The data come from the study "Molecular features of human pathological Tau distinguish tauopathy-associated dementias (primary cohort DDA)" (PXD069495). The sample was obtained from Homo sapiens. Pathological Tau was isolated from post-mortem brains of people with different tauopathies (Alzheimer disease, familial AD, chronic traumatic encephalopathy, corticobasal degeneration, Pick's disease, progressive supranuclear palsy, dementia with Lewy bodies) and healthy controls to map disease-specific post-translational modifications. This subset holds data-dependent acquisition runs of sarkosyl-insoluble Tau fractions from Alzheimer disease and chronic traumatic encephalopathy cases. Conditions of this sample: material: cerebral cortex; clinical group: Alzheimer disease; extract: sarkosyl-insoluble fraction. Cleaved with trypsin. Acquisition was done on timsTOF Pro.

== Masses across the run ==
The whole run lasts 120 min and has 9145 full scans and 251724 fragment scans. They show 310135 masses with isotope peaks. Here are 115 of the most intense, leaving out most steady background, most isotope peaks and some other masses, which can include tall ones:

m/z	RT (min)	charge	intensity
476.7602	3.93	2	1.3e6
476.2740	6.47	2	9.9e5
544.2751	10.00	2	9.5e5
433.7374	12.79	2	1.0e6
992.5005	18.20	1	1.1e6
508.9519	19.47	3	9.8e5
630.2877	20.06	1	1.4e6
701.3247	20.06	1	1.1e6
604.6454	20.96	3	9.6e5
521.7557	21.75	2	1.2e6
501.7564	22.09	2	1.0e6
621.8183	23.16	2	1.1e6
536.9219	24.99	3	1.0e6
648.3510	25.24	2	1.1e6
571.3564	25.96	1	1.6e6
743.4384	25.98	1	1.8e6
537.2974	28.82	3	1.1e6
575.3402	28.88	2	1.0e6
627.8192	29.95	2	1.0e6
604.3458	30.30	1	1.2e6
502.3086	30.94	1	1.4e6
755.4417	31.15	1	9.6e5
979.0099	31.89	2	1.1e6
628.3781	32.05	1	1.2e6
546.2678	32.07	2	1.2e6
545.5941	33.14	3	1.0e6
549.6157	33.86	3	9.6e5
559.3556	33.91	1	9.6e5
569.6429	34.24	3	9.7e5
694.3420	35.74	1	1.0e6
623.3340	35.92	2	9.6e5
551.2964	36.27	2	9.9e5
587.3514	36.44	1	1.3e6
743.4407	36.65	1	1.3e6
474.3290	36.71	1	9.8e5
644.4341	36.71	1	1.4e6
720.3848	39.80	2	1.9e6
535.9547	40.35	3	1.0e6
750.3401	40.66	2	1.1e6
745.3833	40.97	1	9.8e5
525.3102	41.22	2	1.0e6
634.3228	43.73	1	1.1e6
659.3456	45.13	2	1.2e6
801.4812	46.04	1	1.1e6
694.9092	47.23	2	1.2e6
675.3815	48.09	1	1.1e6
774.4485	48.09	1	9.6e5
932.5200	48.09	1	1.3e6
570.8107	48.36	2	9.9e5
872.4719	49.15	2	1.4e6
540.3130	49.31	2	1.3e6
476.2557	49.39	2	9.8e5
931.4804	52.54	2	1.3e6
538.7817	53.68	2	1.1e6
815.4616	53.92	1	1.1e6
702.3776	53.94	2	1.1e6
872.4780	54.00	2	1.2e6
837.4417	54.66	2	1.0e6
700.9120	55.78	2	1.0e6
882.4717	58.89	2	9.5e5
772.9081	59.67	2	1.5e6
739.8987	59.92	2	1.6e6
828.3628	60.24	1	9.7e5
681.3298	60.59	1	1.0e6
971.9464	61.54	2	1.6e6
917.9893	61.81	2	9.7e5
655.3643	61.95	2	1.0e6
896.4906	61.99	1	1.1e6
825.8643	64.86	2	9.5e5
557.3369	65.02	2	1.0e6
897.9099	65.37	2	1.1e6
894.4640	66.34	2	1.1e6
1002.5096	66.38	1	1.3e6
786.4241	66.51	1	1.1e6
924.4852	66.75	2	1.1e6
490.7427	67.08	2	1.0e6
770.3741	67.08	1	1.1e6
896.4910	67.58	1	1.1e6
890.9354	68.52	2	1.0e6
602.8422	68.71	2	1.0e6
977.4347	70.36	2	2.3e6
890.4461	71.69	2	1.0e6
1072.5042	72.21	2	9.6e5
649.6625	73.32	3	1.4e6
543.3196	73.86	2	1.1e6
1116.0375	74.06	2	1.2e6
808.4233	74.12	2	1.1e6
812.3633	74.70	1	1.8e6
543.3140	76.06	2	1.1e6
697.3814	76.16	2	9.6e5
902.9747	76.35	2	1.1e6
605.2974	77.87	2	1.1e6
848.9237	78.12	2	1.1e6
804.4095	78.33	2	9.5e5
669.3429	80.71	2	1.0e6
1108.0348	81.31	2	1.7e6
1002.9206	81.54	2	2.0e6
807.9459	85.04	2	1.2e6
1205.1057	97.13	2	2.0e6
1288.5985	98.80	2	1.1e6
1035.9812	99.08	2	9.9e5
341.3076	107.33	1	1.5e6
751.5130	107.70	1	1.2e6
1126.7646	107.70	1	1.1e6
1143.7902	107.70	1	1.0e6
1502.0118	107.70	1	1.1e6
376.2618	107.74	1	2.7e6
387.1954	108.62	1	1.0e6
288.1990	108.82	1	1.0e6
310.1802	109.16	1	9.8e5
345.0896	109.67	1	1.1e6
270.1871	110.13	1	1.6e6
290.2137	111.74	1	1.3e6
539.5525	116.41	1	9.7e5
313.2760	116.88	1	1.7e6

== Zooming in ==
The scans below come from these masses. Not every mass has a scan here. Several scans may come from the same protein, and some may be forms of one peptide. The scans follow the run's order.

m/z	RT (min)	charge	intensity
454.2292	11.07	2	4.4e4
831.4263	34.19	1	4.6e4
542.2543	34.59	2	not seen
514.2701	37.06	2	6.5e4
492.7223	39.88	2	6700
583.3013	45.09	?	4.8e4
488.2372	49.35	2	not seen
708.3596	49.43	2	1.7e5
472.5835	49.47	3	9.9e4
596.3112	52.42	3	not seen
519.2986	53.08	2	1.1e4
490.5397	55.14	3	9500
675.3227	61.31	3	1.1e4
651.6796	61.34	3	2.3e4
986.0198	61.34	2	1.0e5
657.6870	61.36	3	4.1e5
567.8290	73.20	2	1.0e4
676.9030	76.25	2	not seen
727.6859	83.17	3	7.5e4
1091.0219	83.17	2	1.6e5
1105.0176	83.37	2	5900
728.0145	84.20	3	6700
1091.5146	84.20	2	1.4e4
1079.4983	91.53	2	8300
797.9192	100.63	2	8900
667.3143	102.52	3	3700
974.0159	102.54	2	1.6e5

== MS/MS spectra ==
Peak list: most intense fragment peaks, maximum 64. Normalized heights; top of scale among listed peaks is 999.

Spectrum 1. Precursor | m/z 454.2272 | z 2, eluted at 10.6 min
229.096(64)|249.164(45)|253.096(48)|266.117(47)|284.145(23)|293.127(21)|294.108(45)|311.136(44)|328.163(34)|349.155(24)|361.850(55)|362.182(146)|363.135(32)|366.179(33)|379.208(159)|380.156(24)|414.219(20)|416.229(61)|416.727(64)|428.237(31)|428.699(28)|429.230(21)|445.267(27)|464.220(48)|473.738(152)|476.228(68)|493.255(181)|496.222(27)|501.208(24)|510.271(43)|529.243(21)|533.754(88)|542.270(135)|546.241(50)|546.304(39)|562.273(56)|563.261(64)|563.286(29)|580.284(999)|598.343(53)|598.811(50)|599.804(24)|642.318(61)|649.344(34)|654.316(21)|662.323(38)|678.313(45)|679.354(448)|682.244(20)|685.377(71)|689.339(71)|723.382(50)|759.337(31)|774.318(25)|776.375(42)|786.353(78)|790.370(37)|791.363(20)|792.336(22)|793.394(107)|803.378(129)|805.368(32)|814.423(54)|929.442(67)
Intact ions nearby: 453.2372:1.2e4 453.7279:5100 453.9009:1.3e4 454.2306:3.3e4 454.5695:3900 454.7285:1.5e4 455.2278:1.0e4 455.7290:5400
Labelled peaks: {"b2": 229.10, "b3-NH3": 311.14, "b3": 328.16, "internal SNF": 349.16, "y3-NH3": 362.18, "y3": 379.21, "y4-NH3": 476.23, "y4": 493.26, "b5": 529.24, "y5-H2O": 562.27, "y5-NH3": 563.26, "y5": 580.28, "y6-NH3": 662.32, "y6": 679.35, "y7-NH3": 776.38, "y7": 793.39}
Call: NNVSNFGR - 99%

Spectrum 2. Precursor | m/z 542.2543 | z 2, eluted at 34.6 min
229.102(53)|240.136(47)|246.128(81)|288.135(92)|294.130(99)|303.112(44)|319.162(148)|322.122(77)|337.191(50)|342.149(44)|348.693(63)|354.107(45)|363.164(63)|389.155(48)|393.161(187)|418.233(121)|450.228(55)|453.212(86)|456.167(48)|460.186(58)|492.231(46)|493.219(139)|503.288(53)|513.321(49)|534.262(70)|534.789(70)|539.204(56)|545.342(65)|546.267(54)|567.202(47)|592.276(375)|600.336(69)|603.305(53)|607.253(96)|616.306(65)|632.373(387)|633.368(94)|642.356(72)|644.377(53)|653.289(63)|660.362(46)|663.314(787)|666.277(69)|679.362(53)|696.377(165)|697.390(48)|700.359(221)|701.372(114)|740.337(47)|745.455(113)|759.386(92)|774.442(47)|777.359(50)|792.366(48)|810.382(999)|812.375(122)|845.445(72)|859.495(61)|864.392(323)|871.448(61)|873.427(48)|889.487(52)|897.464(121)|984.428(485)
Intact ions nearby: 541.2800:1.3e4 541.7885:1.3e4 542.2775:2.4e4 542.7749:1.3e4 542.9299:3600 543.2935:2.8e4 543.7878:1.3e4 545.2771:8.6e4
Labelled peaks: {"a2": 246.13, "internal C[+71.0371]F-CO": 294.13, "y3": 319.16, "internal C[+71.0371]F": 322.12, "internal C[+71.0371]FA": 393.16, "y4": 418.23, "internal AC[+71.0371]VD": 460.19, "b4": 492.23, "y5": 592.28, "y6": 663.31, "b5": 666.28, "y7-H2O": 792.37, "y7": 810.38, "y8": 984.43}
Call: VC[+71.0371]FAC[+71.0371]VDGK - 99%

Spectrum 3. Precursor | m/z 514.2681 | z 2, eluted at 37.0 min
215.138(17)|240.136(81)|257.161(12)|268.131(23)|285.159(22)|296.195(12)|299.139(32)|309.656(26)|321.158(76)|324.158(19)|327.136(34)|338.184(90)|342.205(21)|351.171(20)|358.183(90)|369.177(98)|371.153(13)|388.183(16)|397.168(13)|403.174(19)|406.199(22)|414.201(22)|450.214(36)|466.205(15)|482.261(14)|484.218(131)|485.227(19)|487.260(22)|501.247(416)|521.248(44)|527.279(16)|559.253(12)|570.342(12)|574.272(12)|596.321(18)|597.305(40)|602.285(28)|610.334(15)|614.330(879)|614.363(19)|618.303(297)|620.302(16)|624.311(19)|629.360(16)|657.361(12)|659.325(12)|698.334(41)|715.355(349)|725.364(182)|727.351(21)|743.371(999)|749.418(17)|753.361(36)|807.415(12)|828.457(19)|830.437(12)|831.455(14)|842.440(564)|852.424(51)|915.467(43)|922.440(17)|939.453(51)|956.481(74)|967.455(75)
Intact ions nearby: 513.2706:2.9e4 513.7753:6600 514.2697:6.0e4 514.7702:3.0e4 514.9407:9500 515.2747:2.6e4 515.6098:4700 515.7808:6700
Labelled peaks: {"a3": 257.16, "b3-NH3": 268.13, "b3": 285.16, "internal YY-CO": 299.14, "y2-NH3": 321.16, "internal YY": 327.14, "y2": 338.18, "internal VEL": 342.21, "b4-NH3": 397.17, "internal ELY": 406.20, "b4": 414.20, "y3-NH3": 484.22, "y3": 501.25, "b5": 527.28, "y4-H2O": 596.32, "y4-NH3": 597.31, "y4": 614.33, "y5-H2O": 725.36, "y5": 743.37, "y6": 842.44, "y7-NH3": 939.45, "y7": 956.48}
Call: ANVELYYR - 99%

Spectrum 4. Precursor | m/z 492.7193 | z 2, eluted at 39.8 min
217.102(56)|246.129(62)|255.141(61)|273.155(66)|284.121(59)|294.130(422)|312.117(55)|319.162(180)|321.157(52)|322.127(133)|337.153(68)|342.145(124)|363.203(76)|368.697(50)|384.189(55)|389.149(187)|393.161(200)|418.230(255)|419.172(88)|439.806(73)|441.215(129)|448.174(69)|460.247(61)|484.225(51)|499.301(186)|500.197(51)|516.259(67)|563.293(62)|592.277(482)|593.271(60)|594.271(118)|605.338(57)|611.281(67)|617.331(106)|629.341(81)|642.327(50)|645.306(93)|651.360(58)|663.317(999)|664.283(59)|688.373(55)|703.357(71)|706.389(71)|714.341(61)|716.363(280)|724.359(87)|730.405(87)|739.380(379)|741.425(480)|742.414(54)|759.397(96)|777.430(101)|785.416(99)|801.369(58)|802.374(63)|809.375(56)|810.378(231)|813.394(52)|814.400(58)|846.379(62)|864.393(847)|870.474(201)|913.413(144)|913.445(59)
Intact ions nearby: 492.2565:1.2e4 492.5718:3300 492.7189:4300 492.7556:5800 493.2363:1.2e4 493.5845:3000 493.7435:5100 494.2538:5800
Against scan 2, the neutral mass is about 99.07 Da lighter. The peaks in common include that scan's y3, y4, y5, y6 and y7. Shifted by that mass: scan 2's b4 to 393.16 (b3 here).
Labelled peaks: {"a2": 294.13, "y3": 319.16, "b2": 322.13, "internal C[+71.0371]VD": 389.15, "b3": 393.16, "y4": 418.23, "y5": 592.28, "y6-H2O": 645.31, "y6": 663.32, "y7": 810.38}
Call: C[+71.0371]FAC[+71.0371]VDGK - 99%

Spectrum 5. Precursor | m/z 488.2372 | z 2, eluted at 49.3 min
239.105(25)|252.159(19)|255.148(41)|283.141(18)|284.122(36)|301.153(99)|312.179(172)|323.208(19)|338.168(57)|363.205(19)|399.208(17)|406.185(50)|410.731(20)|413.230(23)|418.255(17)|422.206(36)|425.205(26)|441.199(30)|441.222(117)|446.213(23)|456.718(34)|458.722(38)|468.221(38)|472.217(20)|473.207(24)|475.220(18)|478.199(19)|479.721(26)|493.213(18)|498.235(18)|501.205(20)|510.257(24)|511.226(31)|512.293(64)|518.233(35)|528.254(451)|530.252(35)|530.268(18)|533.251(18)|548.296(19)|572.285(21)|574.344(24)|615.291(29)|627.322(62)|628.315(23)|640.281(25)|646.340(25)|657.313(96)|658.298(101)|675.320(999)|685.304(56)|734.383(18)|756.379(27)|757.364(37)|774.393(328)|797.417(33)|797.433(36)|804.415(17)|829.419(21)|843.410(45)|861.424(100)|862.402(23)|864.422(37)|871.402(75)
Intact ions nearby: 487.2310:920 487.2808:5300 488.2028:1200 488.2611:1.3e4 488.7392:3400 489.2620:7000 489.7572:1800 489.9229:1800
Labelled peaks: {"b3-H2O": 283.14, "b3-NH3": 284.12, "b3": 301.15, "y2": 312.18, "y5++": 338.17, "y3": 441.22, "parent-NH3++": 479.72, "y4-NH3": 511.23, "y4": 528.25, "y5-H2O": 657.31, "y5-NH3": 658.30, "y5": 675.32, "y6-H2O": 756.38, "y6-NH3": 757.36, "y6": 774.39, "y7-H2O": 843.41, "y7": 861.42}
Call: NSVFSEHR - 99%

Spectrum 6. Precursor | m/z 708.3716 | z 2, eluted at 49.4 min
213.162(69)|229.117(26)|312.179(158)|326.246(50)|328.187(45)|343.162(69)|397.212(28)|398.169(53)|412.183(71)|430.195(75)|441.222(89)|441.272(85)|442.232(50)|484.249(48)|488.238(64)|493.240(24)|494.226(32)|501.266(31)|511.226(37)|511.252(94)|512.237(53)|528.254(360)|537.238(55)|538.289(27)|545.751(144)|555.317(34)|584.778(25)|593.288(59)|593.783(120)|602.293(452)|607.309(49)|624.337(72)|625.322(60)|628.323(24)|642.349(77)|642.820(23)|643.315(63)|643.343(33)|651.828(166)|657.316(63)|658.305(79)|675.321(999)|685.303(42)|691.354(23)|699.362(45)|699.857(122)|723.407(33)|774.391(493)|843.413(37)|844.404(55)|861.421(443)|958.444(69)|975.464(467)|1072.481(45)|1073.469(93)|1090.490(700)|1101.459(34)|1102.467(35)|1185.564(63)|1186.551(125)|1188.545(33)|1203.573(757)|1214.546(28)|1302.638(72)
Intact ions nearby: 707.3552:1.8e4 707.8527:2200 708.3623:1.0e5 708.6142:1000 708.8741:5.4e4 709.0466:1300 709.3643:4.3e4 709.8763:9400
Against scan 5, this peptide measures about 440.27 Da heavier. Shared peaks include that scan's y2, y3, y4, y5, y6 and y7.
Labelled peaks: {"b2": 213.16, "internal LD": 229.12, "y2": 312.18, "b3": 326.25, "internal VLD": 328.19, "internal LDN": 343.16, "internal LDNS": 430.20, "y3": 441.22, "b4": 441.27, "internal VLDN": 442.23, "y8++": 488.24, "y4-NH3": 511.23, "y4": 528.25, "y9-NH3++": 537.24, "b5-NH3": 538.29, "y9++": 545.75, "b5": 555.32, "y10-H2O++": 593.29, "y10-NH3++": 593.78, "y10++": 602.29, "b6-H2O": 624.34, "b6-NH3": 625.32, "b6": 642.35, "y11-H2O++": 642.82, "y11-NH3++": 643.32, "y11++": 651.83, "y5-H2O": 657.32, "y5-NH3": 658.31, "y5": 675.32, "parent-H2O++": 699.36, "parent-NH3++": 699.86, "b7-H2O": 723.41, "y6": 774.39, "y7-H2O": 843.41, "y7-NH3": 844.40, "y7": 861.42, "y8-NH3": 958.44, "y8": 975.46, "y9-H2O": 1072.48, "y9-NH3": 1073.47, "y9": 1090.49, "y10-H2O": 1185.56, "y10-NH3": 1186.55, "y10": 1203.57, "y11": 1302.64}
Call: IVLDNSVFSEHR - 99%

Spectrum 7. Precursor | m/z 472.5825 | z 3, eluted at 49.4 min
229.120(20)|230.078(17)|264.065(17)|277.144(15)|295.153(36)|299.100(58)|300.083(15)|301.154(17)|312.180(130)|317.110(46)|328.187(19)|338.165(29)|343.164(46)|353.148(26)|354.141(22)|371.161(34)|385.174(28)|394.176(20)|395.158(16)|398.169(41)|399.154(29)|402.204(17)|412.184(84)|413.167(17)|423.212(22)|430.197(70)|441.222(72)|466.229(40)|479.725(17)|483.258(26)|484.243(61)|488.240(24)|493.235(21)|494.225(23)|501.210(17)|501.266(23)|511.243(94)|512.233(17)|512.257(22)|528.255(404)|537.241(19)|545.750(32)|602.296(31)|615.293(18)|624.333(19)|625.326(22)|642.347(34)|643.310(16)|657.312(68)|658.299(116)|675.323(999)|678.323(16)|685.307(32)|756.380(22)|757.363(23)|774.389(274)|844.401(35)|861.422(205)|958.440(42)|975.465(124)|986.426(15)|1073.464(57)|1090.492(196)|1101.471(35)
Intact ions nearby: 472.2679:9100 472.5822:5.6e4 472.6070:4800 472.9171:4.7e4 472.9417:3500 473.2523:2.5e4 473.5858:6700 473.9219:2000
Same neutral mass as scan 6, in a different charge state and at about the same time. Shared peaks include scan 6's y5, y6, y7, y8, y8++, y9, y9++ and y10++.
Labelled peaks: {"internal LD": 229.12, "internal DN": 230.08, "y2-NH3": 295.15, "internal DNS-H2O": 299.10, "internal NSV": 301.15, "y2": 312.18, "internal DNS": 317.11, "internal VLD": 328.19, "y5++": 338.17, "internal LDN": 343.16, "internal SEH": 354.14, "y3-H2O": 423.21, "internal LDNS": 430.20, "y3": 441.22, "y8-NH3++": 479.73, "y8++": 488.24, "internal FSEH": 501.21, "y4": 528.26, "y9-NH3++": 537.24, "y9++": 545.75, "y10++": 602.30, "b6-H2O": 624.33, "b6-NH3": 625.33, "b6": 642.35, "y11-NH3++": 643.31, "y5-H2O": 657.31, "y5-NH3": 658.30, "y5": 675.32, "y6-H2O": 756.38, "y6-NH3": 757.36, "y6": 774.39, "y7-NH3": 844.40, "y7": 861.42, "y8-NH3": 958.44, "y8": 975.47, "y9-NH3": 1073.46, "y9": 1090.49}
Call: IVLDNSVFSEHR - 99%

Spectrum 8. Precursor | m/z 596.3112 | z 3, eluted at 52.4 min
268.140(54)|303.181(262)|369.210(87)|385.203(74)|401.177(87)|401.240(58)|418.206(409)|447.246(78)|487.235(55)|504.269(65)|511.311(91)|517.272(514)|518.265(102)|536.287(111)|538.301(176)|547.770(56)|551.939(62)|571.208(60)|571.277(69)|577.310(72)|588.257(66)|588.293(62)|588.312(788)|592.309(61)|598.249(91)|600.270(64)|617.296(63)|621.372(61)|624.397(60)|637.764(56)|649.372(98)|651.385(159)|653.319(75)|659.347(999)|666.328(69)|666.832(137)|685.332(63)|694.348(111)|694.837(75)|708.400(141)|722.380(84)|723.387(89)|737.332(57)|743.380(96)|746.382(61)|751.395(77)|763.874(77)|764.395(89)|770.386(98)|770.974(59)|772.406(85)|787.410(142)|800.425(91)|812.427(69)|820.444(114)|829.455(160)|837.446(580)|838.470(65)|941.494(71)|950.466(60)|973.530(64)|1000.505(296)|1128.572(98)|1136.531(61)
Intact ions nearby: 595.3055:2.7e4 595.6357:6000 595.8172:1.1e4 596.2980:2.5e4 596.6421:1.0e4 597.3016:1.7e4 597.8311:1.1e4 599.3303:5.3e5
Labelled peaks: {"y3": 303.18, "y8-H2O++": 385.20, "y4-NH3": 401.18, "b4": 401.24, "y4": 418.21, "y5": 517.27, "b5": 538.30, "y6-NH3": 571.28, "y6": 588.31, "b6": 651.39, "y7": 659.35, "y13-NH3++": 685.33, "b7": 708.40, "y14++": 743.38, "y8-NH3": 770.39, "y8": 787.41, "b8": 837.45, "y9": 950.47, "b9": 1000.51, "b10": 1128.57, "y11": 1136.53}
Call: STLVHLGEYQAAVDGAR - 99%

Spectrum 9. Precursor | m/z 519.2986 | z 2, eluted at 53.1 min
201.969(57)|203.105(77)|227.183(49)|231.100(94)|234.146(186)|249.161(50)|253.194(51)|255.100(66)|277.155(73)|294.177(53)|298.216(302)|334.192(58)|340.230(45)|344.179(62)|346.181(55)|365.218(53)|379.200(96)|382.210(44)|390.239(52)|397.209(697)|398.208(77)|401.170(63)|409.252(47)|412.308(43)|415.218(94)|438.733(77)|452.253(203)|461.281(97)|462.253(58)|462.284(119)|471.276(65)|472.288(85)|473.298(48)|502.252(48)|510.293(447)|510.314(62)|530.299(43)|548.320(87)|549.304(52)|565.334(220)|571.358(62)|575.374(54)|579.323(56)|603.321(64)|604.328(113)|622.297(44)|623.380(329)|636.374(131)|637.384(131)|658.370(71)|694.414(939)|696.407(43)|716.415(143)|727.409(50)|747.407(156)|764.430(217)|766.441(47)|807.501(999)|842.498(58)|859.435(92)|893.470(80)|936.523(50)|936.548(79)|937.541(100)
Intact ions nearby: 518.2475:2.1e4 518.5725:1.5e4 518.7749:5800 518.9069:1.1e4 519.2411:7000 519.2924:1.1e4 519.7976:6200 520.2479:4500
Labelled peaks: {"a2": 203.11, "b2": 231.10, "y2": 234.15, "internal LY-CO": 249.16, "internal LY": 277.16, "internal LAI": 298.22, "b3": 344.18, "y3-H2O": 379.20, "internal ILY": 390.24, "y3": 397.21, "b4": 415.22, "internal AILY": 461.28, "y4": 510.29, "y5": 623.38, "y6": 694.41, "y7": 807.50, "y8": 936.55}
Call: TELAILYSK - 99%

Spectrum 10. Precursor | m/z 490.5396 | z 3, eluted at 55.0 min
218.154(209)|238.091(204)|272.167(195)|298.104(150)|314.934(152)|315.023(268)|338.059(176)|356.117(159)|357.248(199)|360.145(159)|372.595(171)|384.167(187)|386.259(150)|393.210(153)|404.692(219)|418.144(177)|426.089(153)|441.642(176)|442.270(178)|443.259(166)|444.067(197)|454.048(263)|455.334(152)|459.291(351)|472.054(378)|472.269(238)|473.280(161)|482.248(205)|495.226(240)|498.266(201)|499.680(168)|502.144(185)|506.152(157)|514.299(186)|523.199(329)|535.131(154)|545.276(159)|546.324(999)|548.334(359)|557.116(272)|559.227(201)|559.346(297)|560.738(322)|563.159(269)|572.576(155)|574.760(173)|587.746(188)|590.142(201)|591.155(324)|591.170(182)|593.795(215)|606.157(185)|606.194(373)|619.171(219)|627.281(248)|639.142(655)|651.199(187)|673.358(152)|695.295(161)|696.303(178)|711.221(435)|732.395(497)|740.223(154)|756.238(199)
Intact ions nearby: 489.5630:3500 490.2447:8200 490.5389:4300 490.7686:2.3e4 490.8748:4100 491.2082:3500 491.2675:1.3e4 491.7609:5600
Labelled peaks: {"y2": 218.15, "y4-NH3": 442.27, "y4": 459.29, "y5": 546.32, "b5": 639.14, "y6": 732.40}
Call: C[+71.0371]NEPAVWSQLAK, carrying an iron(III) ion in place of three protons (+52.911 Da) at an undetermined site - 40%

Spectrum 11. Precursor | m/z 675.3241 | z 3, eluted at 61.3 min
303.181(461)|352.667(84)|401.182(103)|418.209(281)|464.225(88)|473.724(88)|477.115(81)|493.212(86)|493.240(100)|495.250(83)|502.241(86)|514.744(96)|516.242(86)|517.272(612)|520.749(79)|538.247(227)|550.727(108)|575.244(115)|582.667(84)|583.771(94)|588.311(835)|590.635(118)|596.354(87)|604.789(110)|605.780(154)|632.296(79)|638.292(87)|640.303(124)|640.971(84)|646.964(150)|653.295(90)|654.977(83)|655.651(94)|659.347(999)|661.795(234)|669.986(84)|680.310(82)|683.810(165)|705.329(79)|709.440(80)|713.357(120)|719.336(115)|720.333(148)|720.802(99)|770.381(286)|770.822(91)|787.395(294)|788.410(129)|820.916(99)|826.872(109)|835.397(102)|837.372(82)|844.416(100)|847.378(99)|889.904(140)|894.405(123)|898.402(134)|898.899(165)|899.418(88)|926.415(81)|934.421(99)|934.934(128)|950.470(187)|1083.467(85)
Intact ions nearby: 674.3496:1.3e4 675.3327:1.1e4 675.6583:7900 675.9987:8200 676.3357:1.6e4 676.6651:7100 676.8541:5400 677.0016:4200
Labelled peaks: {"y3": 303.18, "y4-NH3": 401.18, "y4": 418.21, "y5": 517.27, "y6": 588.31, "y7": 659.35, "y8-NH3": 770.38, "y8": 787.40, "b17++": 889.90, "y9": 950.47}
Call: LASTLVHLGEYQAAVDGAR and an iron(III) ion in place of three protons (+52.911 Da), position not fixed by the fragments - 40%

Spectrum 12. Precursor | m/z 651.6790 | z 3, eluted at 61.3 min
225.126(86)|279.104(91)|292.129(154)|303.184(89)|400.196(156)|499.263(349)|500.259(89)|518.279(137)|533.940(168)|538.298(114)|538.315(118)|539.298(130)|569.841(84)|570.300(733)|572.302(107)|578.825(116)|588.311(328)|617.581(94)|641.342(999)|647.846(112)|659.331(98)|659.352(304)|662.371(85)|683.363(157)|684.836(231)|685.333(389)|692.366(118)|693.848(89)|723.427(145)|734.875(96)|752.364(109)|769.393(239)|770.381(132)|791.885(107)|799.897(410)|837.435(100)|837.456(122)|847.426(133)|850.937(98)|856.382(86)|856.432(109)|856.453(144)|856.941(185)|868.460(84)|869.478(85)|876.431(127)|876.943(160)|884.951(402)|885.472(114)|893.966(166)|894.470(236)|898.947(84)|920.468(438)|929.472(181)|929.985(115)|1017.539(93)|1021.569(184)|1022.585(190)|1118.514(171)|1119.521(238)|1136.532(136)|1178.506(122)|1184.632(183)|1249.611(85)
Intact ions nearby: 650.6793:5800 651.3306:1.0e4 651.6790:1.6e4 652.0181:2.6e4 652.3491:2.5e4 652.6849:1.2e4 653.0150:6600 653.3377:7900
Labelled peaks: none made
Call: no reliable match

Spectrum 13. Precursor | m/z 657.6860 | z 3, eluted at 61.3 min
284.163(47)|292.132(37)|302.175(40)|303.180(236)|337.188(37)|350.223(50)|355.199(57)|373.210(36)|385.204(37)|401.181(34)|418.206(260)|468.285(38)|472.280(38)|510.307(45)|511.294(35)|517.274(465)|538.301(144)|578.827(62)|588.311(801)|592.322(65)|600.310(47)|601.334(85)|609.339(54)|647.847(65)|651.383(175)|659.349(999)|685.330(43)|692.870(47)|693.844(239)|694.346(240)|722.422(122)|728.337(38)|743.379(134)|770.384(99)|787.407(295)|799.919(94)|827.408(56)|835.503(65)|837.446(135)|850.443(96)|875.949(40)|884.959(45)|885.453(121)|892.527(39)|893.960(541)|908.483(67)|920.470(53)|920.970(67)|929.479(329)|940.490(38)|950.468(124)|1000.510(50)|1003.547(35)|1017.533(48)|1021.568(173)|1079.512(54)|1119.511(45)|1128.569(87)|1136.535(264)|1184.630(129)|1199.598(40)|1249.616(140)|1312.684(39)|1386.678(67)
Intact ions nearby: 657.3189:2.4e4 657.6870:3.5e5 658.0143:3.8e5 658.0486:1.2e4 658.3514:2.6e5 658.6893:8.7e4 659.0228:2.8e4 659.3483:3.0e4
Relative to scan 8, the neutral mass is about 184.12 Da heavier. Recurring here: that scan's y4, y5, y6, y7, y8, y9, y11 and y14++. Shifted by that mass: that scan's b5 to 722.42 (b7 here), b6 to 835.50 (b8 here), b7 to 892.53 (b9 here), b8 to 1021.57 (b10 here), b9 to 1184.63 (b11 here).
Labelled peaks: {"internal YQ": 292.13, "y3": 303.18, "b4-H2O": 355.20, "b4": 373.21, "y8-H2O++": 385.20, "y4-NH3": 401.18, "y4": 418.21, "b5-H2O": 468.29, "b10++": 511.29, "y5": 517.27, "y6": 588.31, "b12-H2O++": 647.85, "y7": 659.35, "y13-NH3++": 685.33, "y13++": 693.84, "y13++ iso1": 694.35, "b7": 722.42, "y14++": 743.38, "y8-NH3": 770.38, "y8": 787.41, "y15++": 799.92, "b8": 835.50, "y16++": 850.44, "y17-H2O++": 884.96, "y17-NH3++": 885.45, "b9": 892.53, "y17++": 893.96, "y18-H2O++": 920.47, "y18-NH3++": 920.97, "y18++": 929.48, "y9": 950.47, "b10-H2O": 1003.55, "b10": 1021.57, "y10": 1079.51, "y11-NH3": 1119.51, "y11": 1136.54, "b11": 1184.63, "y12": 1249.62, "b12": 1312.68, "y13": 1386.68}
Call: LASTLVHLGEYQAAVDGAR - 99%

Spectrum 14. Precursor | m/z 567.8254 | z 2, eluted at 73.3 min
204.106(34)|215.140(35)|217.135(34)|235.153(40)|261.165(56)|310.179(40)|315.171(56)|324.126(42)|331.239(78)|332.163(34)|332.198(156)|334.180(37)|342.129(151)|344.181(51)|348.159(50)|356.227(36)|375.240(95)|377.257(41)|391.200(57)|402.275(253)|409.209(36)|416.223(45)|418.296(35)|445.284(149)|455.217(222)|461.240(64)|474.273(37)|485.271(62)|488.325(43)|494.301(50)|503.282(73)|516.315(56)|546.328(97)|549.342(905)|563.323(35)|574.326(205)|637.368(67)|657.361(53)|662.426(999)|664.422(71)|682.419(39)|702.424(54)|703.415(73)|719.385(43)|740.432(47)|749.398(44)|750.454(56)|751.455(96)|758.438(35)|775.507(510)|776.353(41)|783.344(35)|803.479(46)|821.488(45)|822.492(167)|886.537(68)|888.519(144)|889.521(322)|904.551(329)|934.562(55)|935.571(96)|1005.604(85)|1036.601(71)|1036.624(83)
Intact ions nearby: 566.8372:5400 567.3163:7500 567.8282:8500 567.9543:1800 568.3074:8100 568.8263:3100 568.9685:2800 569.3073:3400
Labelled peaks: {"y3": 331.24, "internal IFA": 332.20, "b3-H2O": 342.13, "internal TEL": 344.18, "y4": 402.28, "internal LIFA": 445.28, "b4-H2O": 455.22, "y9-H2O++": 494.30, "y5": 549.34, "y6": 662.43, "y7": 775.51, "y8-H2O": 886.54, "y8": 904.55, "y9": 1005.60}
Call: ETELIFALAK - 99%

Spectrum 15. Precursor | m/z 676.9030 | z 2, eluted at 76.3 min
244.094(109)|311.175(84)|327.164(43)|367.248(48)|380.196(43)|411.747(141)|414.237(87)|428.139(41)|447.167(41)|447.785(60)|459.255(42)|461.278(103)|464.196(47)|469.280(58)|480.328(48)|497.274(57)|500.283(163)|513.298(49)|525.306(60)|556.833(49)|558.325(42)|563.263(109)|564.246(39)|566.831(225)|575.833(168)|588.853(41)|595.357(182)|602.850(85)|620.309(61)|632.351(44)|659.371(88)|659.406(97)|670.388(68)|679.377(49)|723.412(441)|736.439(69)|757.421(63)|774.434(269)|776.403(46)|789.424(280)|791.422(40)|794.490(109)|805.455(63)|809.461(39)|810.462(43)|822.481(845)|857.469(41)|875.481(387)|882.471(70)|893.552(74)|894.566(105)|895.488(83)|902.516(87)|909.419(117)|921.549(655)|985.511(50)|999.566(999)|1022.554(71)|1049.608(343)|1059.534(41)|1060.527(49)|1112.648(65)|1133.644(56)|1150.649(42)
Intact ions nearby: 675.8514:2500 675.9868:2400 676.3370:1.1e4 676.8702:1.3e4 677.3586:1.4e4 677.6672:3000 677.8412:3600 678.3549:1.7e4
Labelled peaks: {"internal DQ": 244.09, "b3": 367.25, "b7++": 411.75, "y4-H2O": 414.24, "b8++": 461.28, "b4": 480.33, "y5-H2O": 513.30, "b9++": 525.31, "b10-H2O++": 566.83, "b10++": 575.83, "b5": 595.36, "b6": 723.41, "a7": 794.49, "b7-NH3": 805.46, "b7": 822.48, "a8": 893.55, "b8": 921.55, "b9": 1049.61, "b10": 1150.65}
Call: RPLIDQVVQTAL - 99%

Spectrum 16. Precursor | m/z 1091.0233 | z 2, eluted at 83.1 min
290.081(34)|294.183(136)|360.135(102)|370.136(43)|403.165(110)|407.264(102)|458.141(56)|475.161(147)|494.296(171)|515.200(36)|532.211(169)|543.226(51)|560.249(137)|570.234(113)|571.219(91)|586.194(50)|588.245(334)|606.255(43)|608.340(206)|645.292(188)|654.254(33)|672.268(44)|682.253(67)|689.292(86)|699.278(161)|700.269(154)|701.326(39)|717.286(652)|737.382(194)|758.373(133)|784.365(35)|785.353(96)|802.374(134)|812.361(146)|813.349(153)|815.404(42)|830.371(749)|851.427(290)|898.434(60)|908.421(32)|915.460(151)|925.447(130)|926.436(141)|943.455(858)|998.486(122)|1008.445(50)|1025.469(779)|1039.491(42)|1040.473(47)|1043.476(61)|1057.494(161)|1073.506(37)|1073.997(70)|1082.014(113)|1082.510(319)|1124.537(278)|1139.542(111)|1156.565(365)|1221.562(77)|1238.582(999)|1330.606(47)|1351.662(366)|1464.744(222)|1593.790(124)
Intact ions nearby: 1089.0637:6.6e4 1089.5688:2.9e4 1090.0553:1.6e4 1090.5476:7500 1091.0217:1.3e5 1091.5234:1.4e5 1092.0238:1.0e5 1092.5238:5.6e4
Labelled peaks: {"internal C[+71.0371]D": 290.08, "y2": 294.18, "b3": 360.14, "internal C[+71.0371]DL": 403.17, "y3": 407.26, "b4": 475.16, "y4": 494.30, "a5": 560.25, "b5-H2O": 570.23, "b5-NH3": 571.22, "b5": 588.25, "y5": 608.34, "a6": 689.29, "b6-H2O": 699.28, "b6-NH3": 700.27, "b6": 717.29, "y6": 737.38, "a7": 802.37, "b7-H2O": 812.36, "b7-NH3": 813.35, "b7": 830.37, "y7": 851.43, "a8": 915.46, "b8-H2O": 925.45, "b8-NH3": 926.44, "b8": 943.46, "y16++": 998.49, "y8-NH3": 1008.45, "y8": 1025.47, "b9-H2O": 1039.49, "b9-NH3": 1040.47, "b9": 1057.49, "parent-H2O++": 1082.01, "parent-NH3++": 1082.51, "y9": 1124.54, "b10-NH3": 1139.54, "b10": 1156.57, "y10-NH3": 1221.56, "y10": 1238.58, "b11": 1330.61, "y11": 1351.66, "y12": 1464.74, "y13": 1593.79}
Call: GQC[+71.0371]DLELINVC[+71.0371]NENSLFK - 99%

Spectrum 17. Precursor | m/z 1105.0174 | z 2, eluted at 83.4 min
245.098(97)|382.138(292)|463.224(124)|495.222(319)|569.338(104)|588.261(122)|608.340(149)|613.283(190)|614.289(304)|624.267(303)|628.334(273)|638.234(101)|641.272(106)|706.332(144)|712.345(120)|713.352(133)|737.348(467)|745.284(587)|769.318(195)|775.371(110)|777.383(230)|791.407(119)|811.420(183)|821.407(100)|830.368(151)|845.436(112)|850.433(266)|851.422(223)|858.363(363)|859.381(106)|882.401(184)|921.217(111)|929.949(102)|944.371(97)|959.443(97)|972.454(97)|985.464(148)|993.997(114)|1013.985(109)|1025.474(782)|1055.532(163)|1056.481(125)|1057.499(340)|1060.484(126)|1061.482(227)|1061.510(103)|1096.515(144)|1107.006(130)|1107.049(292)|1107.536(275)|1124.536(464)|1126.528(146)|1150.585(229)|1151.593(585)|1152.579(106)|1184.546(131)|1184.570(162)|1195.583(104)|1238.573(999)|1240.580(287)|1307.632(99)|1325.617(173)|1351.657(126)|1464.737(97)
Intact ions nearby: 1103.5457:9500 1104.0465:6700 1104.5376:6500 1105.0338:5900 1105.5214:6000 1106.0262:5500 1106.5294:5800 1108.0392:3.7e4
Labelled peaks: {"y5": 608.34, "b6": 745.28, "a7": 830.37, "y14-NH3++": 845.44, "y7": 851.42, "b7": 858.36, "y8": 1025.47, "parent-NH3++": 1096.52, "y9": 1124.54, "b10": 1184.57, "y10": 1238.57, "y11": 1351.66, "y12": 1464.74}
Call: [+27.9949]-GQC[+71.0371]DLELINVC[+71.0371]NENSLFK - 40%

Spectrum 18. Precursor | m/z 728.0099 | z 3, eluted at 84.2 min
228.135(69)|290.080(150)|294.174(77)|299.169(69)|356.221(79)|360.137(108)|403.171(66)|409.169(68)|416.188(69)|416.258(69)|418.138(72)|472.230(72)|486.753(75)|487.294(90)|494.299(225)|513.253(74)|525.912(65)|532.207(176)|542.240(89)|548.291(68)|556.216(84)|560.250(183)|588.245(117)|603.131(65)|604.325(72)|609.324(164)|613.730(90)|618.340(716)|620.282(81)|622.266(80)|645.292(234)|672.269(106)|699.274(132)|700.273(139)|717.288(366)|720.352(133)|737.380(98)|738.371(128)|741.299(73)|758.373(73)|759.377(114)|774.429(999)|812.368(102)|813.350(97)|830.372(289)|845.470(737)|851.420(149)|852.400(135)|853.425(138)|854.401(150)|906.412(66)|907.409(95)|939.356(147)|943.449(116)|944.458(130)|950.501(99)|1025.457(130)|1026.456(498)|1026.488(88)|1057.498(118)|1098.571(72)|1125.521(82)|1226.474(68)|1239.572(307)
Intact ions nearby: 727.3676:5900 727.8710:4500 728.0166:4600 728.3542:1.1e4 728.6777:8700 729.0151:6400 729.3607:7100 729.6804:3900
Compared with scan 16, this peptide measures about 0.98 Da heavier. The peaks in common include that scan's b3, b5, b6, b7, b8, b9 and y4. Shifted by that mass: that scan's y5 to 609.32, y6 to 738.37, y7 to 852.40, y8 to 1026.46, y9 to 1125.52.
Labelled peaks: {"internal LEL": 356.22, "b3": 360.14, "internal QC[+71.0371]D": 418.14, "y4": 494.30, "internal C[+71.0371]DLE": 532.21, "a5": 560.25, "b5": 588.25, "y5": 609.32, "y10++": 620.28, "b6-H2O": 699.27, "b6-NH3": 700.27, "b6": 717.29, "y6-H2O": 720.35, "y6": 738.37, "b7-H2O": 812.37, "b7-NH3": 813.35, "b7": 830.37, "y7": 852.40, "b8": 943.45, "b8 iso1": 944.46, "y8": 1026.46, "b9": 1057.50, "y9": 1125.52, "y10": 1239.57}
Call: GQC[+71.0371]DLELINVC[+71.0371]NEN[+0.9840]SLFK - 98%

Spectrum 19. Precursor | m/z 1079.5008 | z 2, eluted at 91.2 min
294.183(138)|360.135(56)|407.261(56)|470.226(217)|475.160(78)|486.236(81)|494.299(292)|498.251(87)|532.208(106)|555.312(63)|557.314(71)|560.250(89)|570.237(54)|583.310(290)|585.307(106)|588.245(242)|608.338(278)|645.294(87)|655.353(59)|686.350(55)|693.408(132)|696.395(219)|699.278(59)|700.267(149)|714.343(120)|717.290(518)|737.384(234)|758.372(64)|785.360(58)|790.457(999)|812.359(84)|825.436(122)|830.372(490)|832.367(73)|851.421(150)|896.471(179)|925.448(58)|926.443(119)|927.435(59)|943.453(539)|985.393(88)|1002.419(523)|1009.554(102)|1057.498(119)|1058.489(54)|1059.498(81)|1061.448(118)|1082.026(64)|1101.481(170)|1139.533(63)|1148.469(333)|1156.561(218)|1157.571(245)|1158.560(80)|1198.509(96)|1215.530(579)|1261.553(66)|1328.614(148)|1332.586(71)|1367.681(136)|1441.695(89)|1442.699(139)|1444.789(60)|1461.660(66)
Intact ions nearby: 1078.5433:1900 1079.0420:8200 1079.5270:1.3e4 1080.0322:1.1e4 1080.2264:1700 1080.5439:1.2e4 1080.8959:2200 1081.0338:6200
Against scan 16, this peptide measures about 23.05 Da lighter. Shared peaks include scan 16's b9, b10, y2, y3, y4, y5, y6 and y7. Shifted by that mass: scan 16's y8 to 1002.42, y9 to 1101.48, y10 to 1215.53, y11 to 1328.61, y12 to 1441.70.
Labelled peaks: {"y2": 294.18, "b3": 360.14, "y3": 407.26, "b4": 475.16, "y4": 494.30, "internal C[+71.0371]DLE": 532.21, "a5": 560.25, "b5-H2O": 570.24, "b5": 588.25, "y5": 608.34, "b6-H2O": 699.28, "b6-NH3": 700.27, "b6": 717.29, "y6": 737.38, "b7-H2O": 812.36, "b7": 830.37, "y7": 851.42, "b8-H2O": 925.45, "b8-NH3": 926.44, "b8": 943.45, "y8-NH3": 985.39, "y8": 1002.42, "b9": 1057.50, "y9": 1101.48, "b10-NH3": 1139.53, "b10": 1156.56, "b10 iso1": 1157.57, "y10-NH3": 1198.51, "y10": 1215.53, "y11": 1328.61, "y12": 1441.70, "y12 iso1": 1442.70}
Call: GQC[+71.0371]DLELINVC[+47.9847]NENSLFK - 90%

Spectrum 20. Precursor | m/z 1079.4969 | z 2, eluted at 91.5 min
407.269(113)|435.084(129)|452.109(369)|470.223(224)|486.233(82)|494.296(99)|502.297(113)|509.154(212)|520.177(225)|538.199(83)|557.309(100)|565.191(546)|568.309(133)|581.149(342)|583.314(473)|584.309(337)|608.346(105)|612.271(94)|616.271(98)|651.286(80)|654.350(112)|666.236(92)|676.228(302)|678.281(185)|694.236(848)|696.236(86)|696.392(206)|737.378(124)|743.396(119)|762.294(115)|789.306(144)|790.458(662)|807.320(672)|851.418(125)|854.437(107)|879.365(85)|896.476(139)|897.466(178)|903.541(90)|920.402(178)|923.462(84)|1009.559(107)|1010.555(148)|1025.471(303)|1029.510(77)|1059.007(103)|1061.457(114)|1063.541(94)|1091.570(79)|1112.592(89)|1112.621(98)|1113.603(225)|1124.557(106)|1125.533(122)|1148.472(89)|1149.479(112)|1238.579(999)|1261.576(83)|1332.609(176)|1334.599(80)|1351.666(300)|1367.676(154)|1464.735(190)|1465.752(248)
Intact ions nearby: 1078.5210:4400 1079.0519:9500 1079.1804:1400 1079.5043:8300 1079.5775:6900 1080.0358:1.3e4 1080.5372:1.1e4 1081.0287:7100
Same precursor as scan 19 and at about the same time. A modification may sit on another residue here, which would move the fragments between the two sites. Shared peaks include that scan's y3, y4, y5, y6 and y7.
Labelled peaks: {"y3": 407.27, "b4-NH3": 435.08, "b4": 452.11, "y4": 494.30, "internal C[+47.9847]DLE": 509.15, "b5": 565.19, "y5": 608.35, "a6": 666.24, "b6-H2O": 676.23, "b6": 694.24, "y6": 737.38, "b7-H2O": 789.31, "b7": 807.32, "y7": 851.42, "b8": 920.40, "y8": 1025.47, "y9": 1124.56, "y10": 1238.58, "y11": 1351.67, "y12": 1464.74}
Call: GQC[+47.9847]DLELINVC[+71.0371]NENSLFK - 85%

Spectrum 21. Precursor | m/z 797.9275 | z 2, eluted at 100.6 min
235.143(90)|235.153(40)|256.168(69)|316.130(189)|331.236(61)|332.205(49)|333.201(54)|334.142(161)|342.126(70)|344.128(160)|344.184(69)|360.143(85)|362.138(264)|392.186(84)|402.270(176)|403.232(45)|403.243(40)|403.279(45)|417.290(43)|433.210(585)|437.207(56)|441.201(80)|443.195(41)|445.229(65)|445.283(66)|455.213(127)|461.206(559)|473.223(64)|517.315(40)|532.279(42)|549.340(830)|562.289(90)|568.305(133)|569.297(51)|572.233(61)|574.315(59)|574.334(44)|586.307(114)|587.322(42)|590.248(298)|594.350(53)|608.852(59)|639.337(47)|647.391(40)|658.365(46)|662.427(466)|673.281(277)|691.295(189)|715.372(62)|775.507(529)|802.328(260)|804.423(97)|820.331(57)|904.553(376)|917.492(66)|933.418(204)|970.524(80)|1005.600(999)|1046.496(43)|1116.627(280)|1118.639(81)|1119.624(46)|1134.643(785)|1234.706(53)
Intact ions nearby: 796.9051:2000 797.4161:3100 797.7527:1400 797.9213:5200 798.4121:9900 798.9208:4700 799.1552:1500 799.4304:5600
Against scan 14, the neutral mass is about 460.20 Da heavier. Recurring here: that scan's y3, y4, y5, y6, y7, y8 and y9.
Labelled peaks: {"internal ALA": 256.17, "y3": 331.24, "a3": 334.14, "b3-H2O": 344.13, "internal TEL": 344.18, "internal ETE": 360.14, "b3": 362.14, "y4": 402.27, "internal FALA": 403.23, "a4": 433.21, "b4-H2O": 443.20, "internal LIFA": 445.28, "b4": 461.21, "internal ETEL": 473.22, "y5": 549.34, "b5-H2O": 572.23, "b5": 590.25, "y11-NH3++": 608.85, "y6": 662.43, "b6-H2O": 673.28, "b6": 691.30, "y7": 775.51, "b7-H2O": 802.33, "b7": 820.33, "y8": 904.55, "b8": 933.42, "y9": 1005.60, "b9": 1046.50, "y10-H2O": 1116.63, "y10": 1134.64}
Call: [-18.0106]-ESYVETELIFALAK - 75%

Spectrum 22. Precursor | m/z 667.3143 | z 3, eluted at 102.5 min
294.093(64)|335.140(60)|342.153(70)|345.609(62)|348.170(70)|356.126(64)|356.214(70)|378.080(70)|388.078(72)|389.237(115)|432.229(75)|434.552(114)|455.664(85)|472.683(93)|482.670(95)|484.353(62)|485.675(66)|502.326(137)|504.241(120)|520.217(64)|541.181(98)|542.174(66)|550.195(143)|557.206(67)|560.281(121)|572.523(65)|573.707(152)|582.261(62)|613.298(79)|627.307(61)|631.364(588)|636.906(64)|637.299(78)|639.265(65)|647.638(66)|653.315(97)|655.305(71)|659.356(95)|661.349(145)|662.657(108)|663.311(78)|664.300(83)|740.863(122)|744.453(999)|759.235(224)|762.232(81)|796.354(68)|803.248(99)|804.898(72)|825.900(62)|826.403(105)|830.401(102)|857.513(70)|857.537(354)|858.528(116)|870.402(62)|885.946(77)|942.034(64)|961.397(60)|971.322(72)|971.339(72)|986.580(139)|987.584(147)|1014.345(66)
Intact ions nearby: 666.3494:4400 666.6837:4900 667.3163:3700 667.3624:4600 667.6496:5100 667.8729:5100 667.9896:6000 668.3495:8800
Labelled peaks: {"y3": 389.24, "y4": 502.33, "y5": 631.36, "y6": 744.45, "b7": 803.25, "y14++": 825.90, "y14++ iso1": 826.40, "y7": 857.54, "y8": 986.58, "y8 iso1": 987.58, "b9": 1014.35}
Call: AFMTADLPNELIELLEK, carrying an iron(III) ion in place of three protons (+52.911 Da) at an undetermined site - 90%

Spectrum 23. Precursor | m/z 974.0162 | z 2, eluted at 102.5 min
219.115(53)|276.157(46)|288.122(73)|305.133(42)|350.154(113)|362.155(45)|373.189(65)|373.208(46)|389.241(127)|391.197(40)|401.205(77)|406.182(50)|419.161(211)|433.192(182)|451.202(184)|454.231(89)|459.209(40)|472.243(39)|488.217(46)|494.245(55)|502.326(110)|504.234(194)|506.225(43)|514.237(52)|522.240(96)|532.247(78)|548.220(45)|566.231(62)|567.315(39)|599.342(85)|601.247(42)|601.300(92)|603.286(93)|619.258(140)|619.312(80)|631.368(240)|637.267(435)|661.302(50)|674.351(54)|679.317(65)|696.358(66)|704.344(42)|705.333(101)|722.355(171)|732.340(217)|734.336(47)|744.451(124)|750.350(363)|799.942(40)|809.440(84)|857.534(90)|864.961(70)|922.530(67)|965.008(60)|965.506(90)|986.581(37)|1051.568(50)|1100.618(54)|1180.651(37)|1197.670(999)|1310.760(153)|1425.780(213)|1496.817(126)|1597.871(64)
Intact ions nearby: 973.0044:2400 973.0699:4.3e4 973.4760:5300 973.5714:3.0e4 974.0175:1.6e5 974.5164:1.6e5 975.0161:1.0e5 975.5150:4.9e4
Relative to scan 22, this peptide measures about 52.90 Da lighter. Shared peaks include that scan's y3, y4, y5, y6, y7 and y8. Moved by the same mass: scan 22's b7 to 750.35.
Labelled peaks: {"b2": 219.12, "y2": 276.16, "internal TAD": 288.12, "b3": 350.15, "y3": 389.24, "internal TADL": 401.21, "internal MTAD": 419.16, "b4-H2O": 433.19, "b4": 451.20, "internal LPNE": 454.23, "a5": 494.25, "y4": 502.33, "b5-H2O": 504.23, "b5": 522.24, "internal PNELI": 567.32, "y10++": 599.34, "b6-H2O": 619.26, "y5": 631.37, "b6": 637.27, "internal PNELIE": 696.36, "a7": 722.36, "b7-H2O": 732.34, "y6": 744.45, "b7": 750.35, "y7": 857.53, "y15++": 864.96, "parent-H2O++": 965.01, "parent-NH3++": 965.51, "y8": 986.58, "y9": 1100.62, "y10-NH3": 1180.65, "y10": 1197.67, "y11": 1310.76, "y12": 1425.78, "y13": 1496.82, "y14": 1597.87}
Call: AFMTADLPNELIELLEK - 99%

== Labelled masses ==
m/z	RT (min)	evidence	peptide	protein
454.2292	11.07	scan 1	NNVSNFGR	CLTC
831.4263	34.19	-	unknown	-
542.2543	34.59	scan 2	VC[+71.0371]FAC[+71.0371]VDGK	CLTC
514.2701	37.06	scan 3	ANVELYYR	CLTC
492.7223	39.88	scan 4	C[+71.0371]FAC[+71.0371]VDGK	CLTC
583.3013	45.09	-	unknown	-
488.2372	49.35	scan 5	NSVFSEHR	CLTC (or a close relative)
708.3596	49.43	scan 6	IVLDNSVFSEHR	CLTC (or a close relative)
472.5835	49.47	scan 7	IVLDNSVFSEHR	CLTC (or a close relative)
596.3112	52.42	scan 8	STLVHLGEYQAAVDGAR	CLTC
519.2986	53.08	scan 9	TELAILYSK	CLTC (or a close relative)
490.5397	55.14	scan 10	C[+71.0371]NEPAVWSQLAK with an iron(III) ion in place of three protons (+52.911 Da) (unlocalised) (only a guess)	CLTC, if the peptide is right
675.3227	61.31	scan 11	LASTLVHLGEYQAAVDGAR plus an iron(III) ion in place of three protons (+52.911 Da), site not determined (only a guess)	CLTC, if the peptide is right
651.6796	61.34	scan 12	unknown	-
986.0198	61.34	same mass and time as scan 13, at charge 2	LASTLVHLGEYQAAVDGAR	CLTC
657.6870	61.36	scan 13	LASTLVHLGEYQAAVDGAR	CLTC
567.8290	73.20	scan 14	ETELIFALAK	CLTC (or a close relative)
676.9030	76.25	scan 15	RPLIDQVVQTAL	CLTC
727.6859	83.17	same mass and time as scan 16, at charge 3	GQC[+71.0371]DLELINVC[+71.0371]NENSLFK	CLTC
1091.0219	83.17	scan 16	GQC[+71.0371]DLELINVC[+71.0371]NENSLFK	CLTC
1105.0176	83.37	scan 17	[+27.9949]-GQC[+71.0371]DLELINVC[+71.0371]NENSLFK (only a guess)	CLTC, if the peptide is right
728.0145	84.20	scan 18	GQC[+71.0371]DLELINVC[+71.0371]NEN[+0.9840]SLFK	CLTC
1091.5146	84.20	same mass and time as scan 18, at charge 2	GQC[+71.0371]DLELINVC[+71.0371]NEN[+0.9840]SLFK	CLTC
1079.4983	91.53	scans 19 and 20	GQC[+71.0371]DLELINVC[+47.9847]NENSLFK	CLTC
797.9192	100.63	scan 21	[-18.0106]-ESYVETELIFALAK (uncertain)	CLTC, if the peptide is right
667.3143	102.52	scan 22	AFMTADLPNELIELLEK, carrying an iron(III) ion in place of three protons (+52.911 Da) at an undetermined site	CLTC (or a close relative)
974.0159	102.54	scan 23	AFMTADLPNELIELLEK	CLTC (or a close relative)

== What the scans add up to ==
- Scans 1, 2, 3, 4, 5, 6, 7, 8, 9, 13, 14, 15, 16, 18, 19, 20, 22 and 23: 13 peptides of Clathrin heavy chain 1 (CLTC, Q00610). These scans cover residues 924-941, 968-979, 994-1022, 1170-1179, 1219-1245, 1256-1264, 1318-1326 and 1399-1406 of its 1675 residues. 5 of the peptides could also come from a close relative. Scans 10, 11, 17 and 21 may belong here too.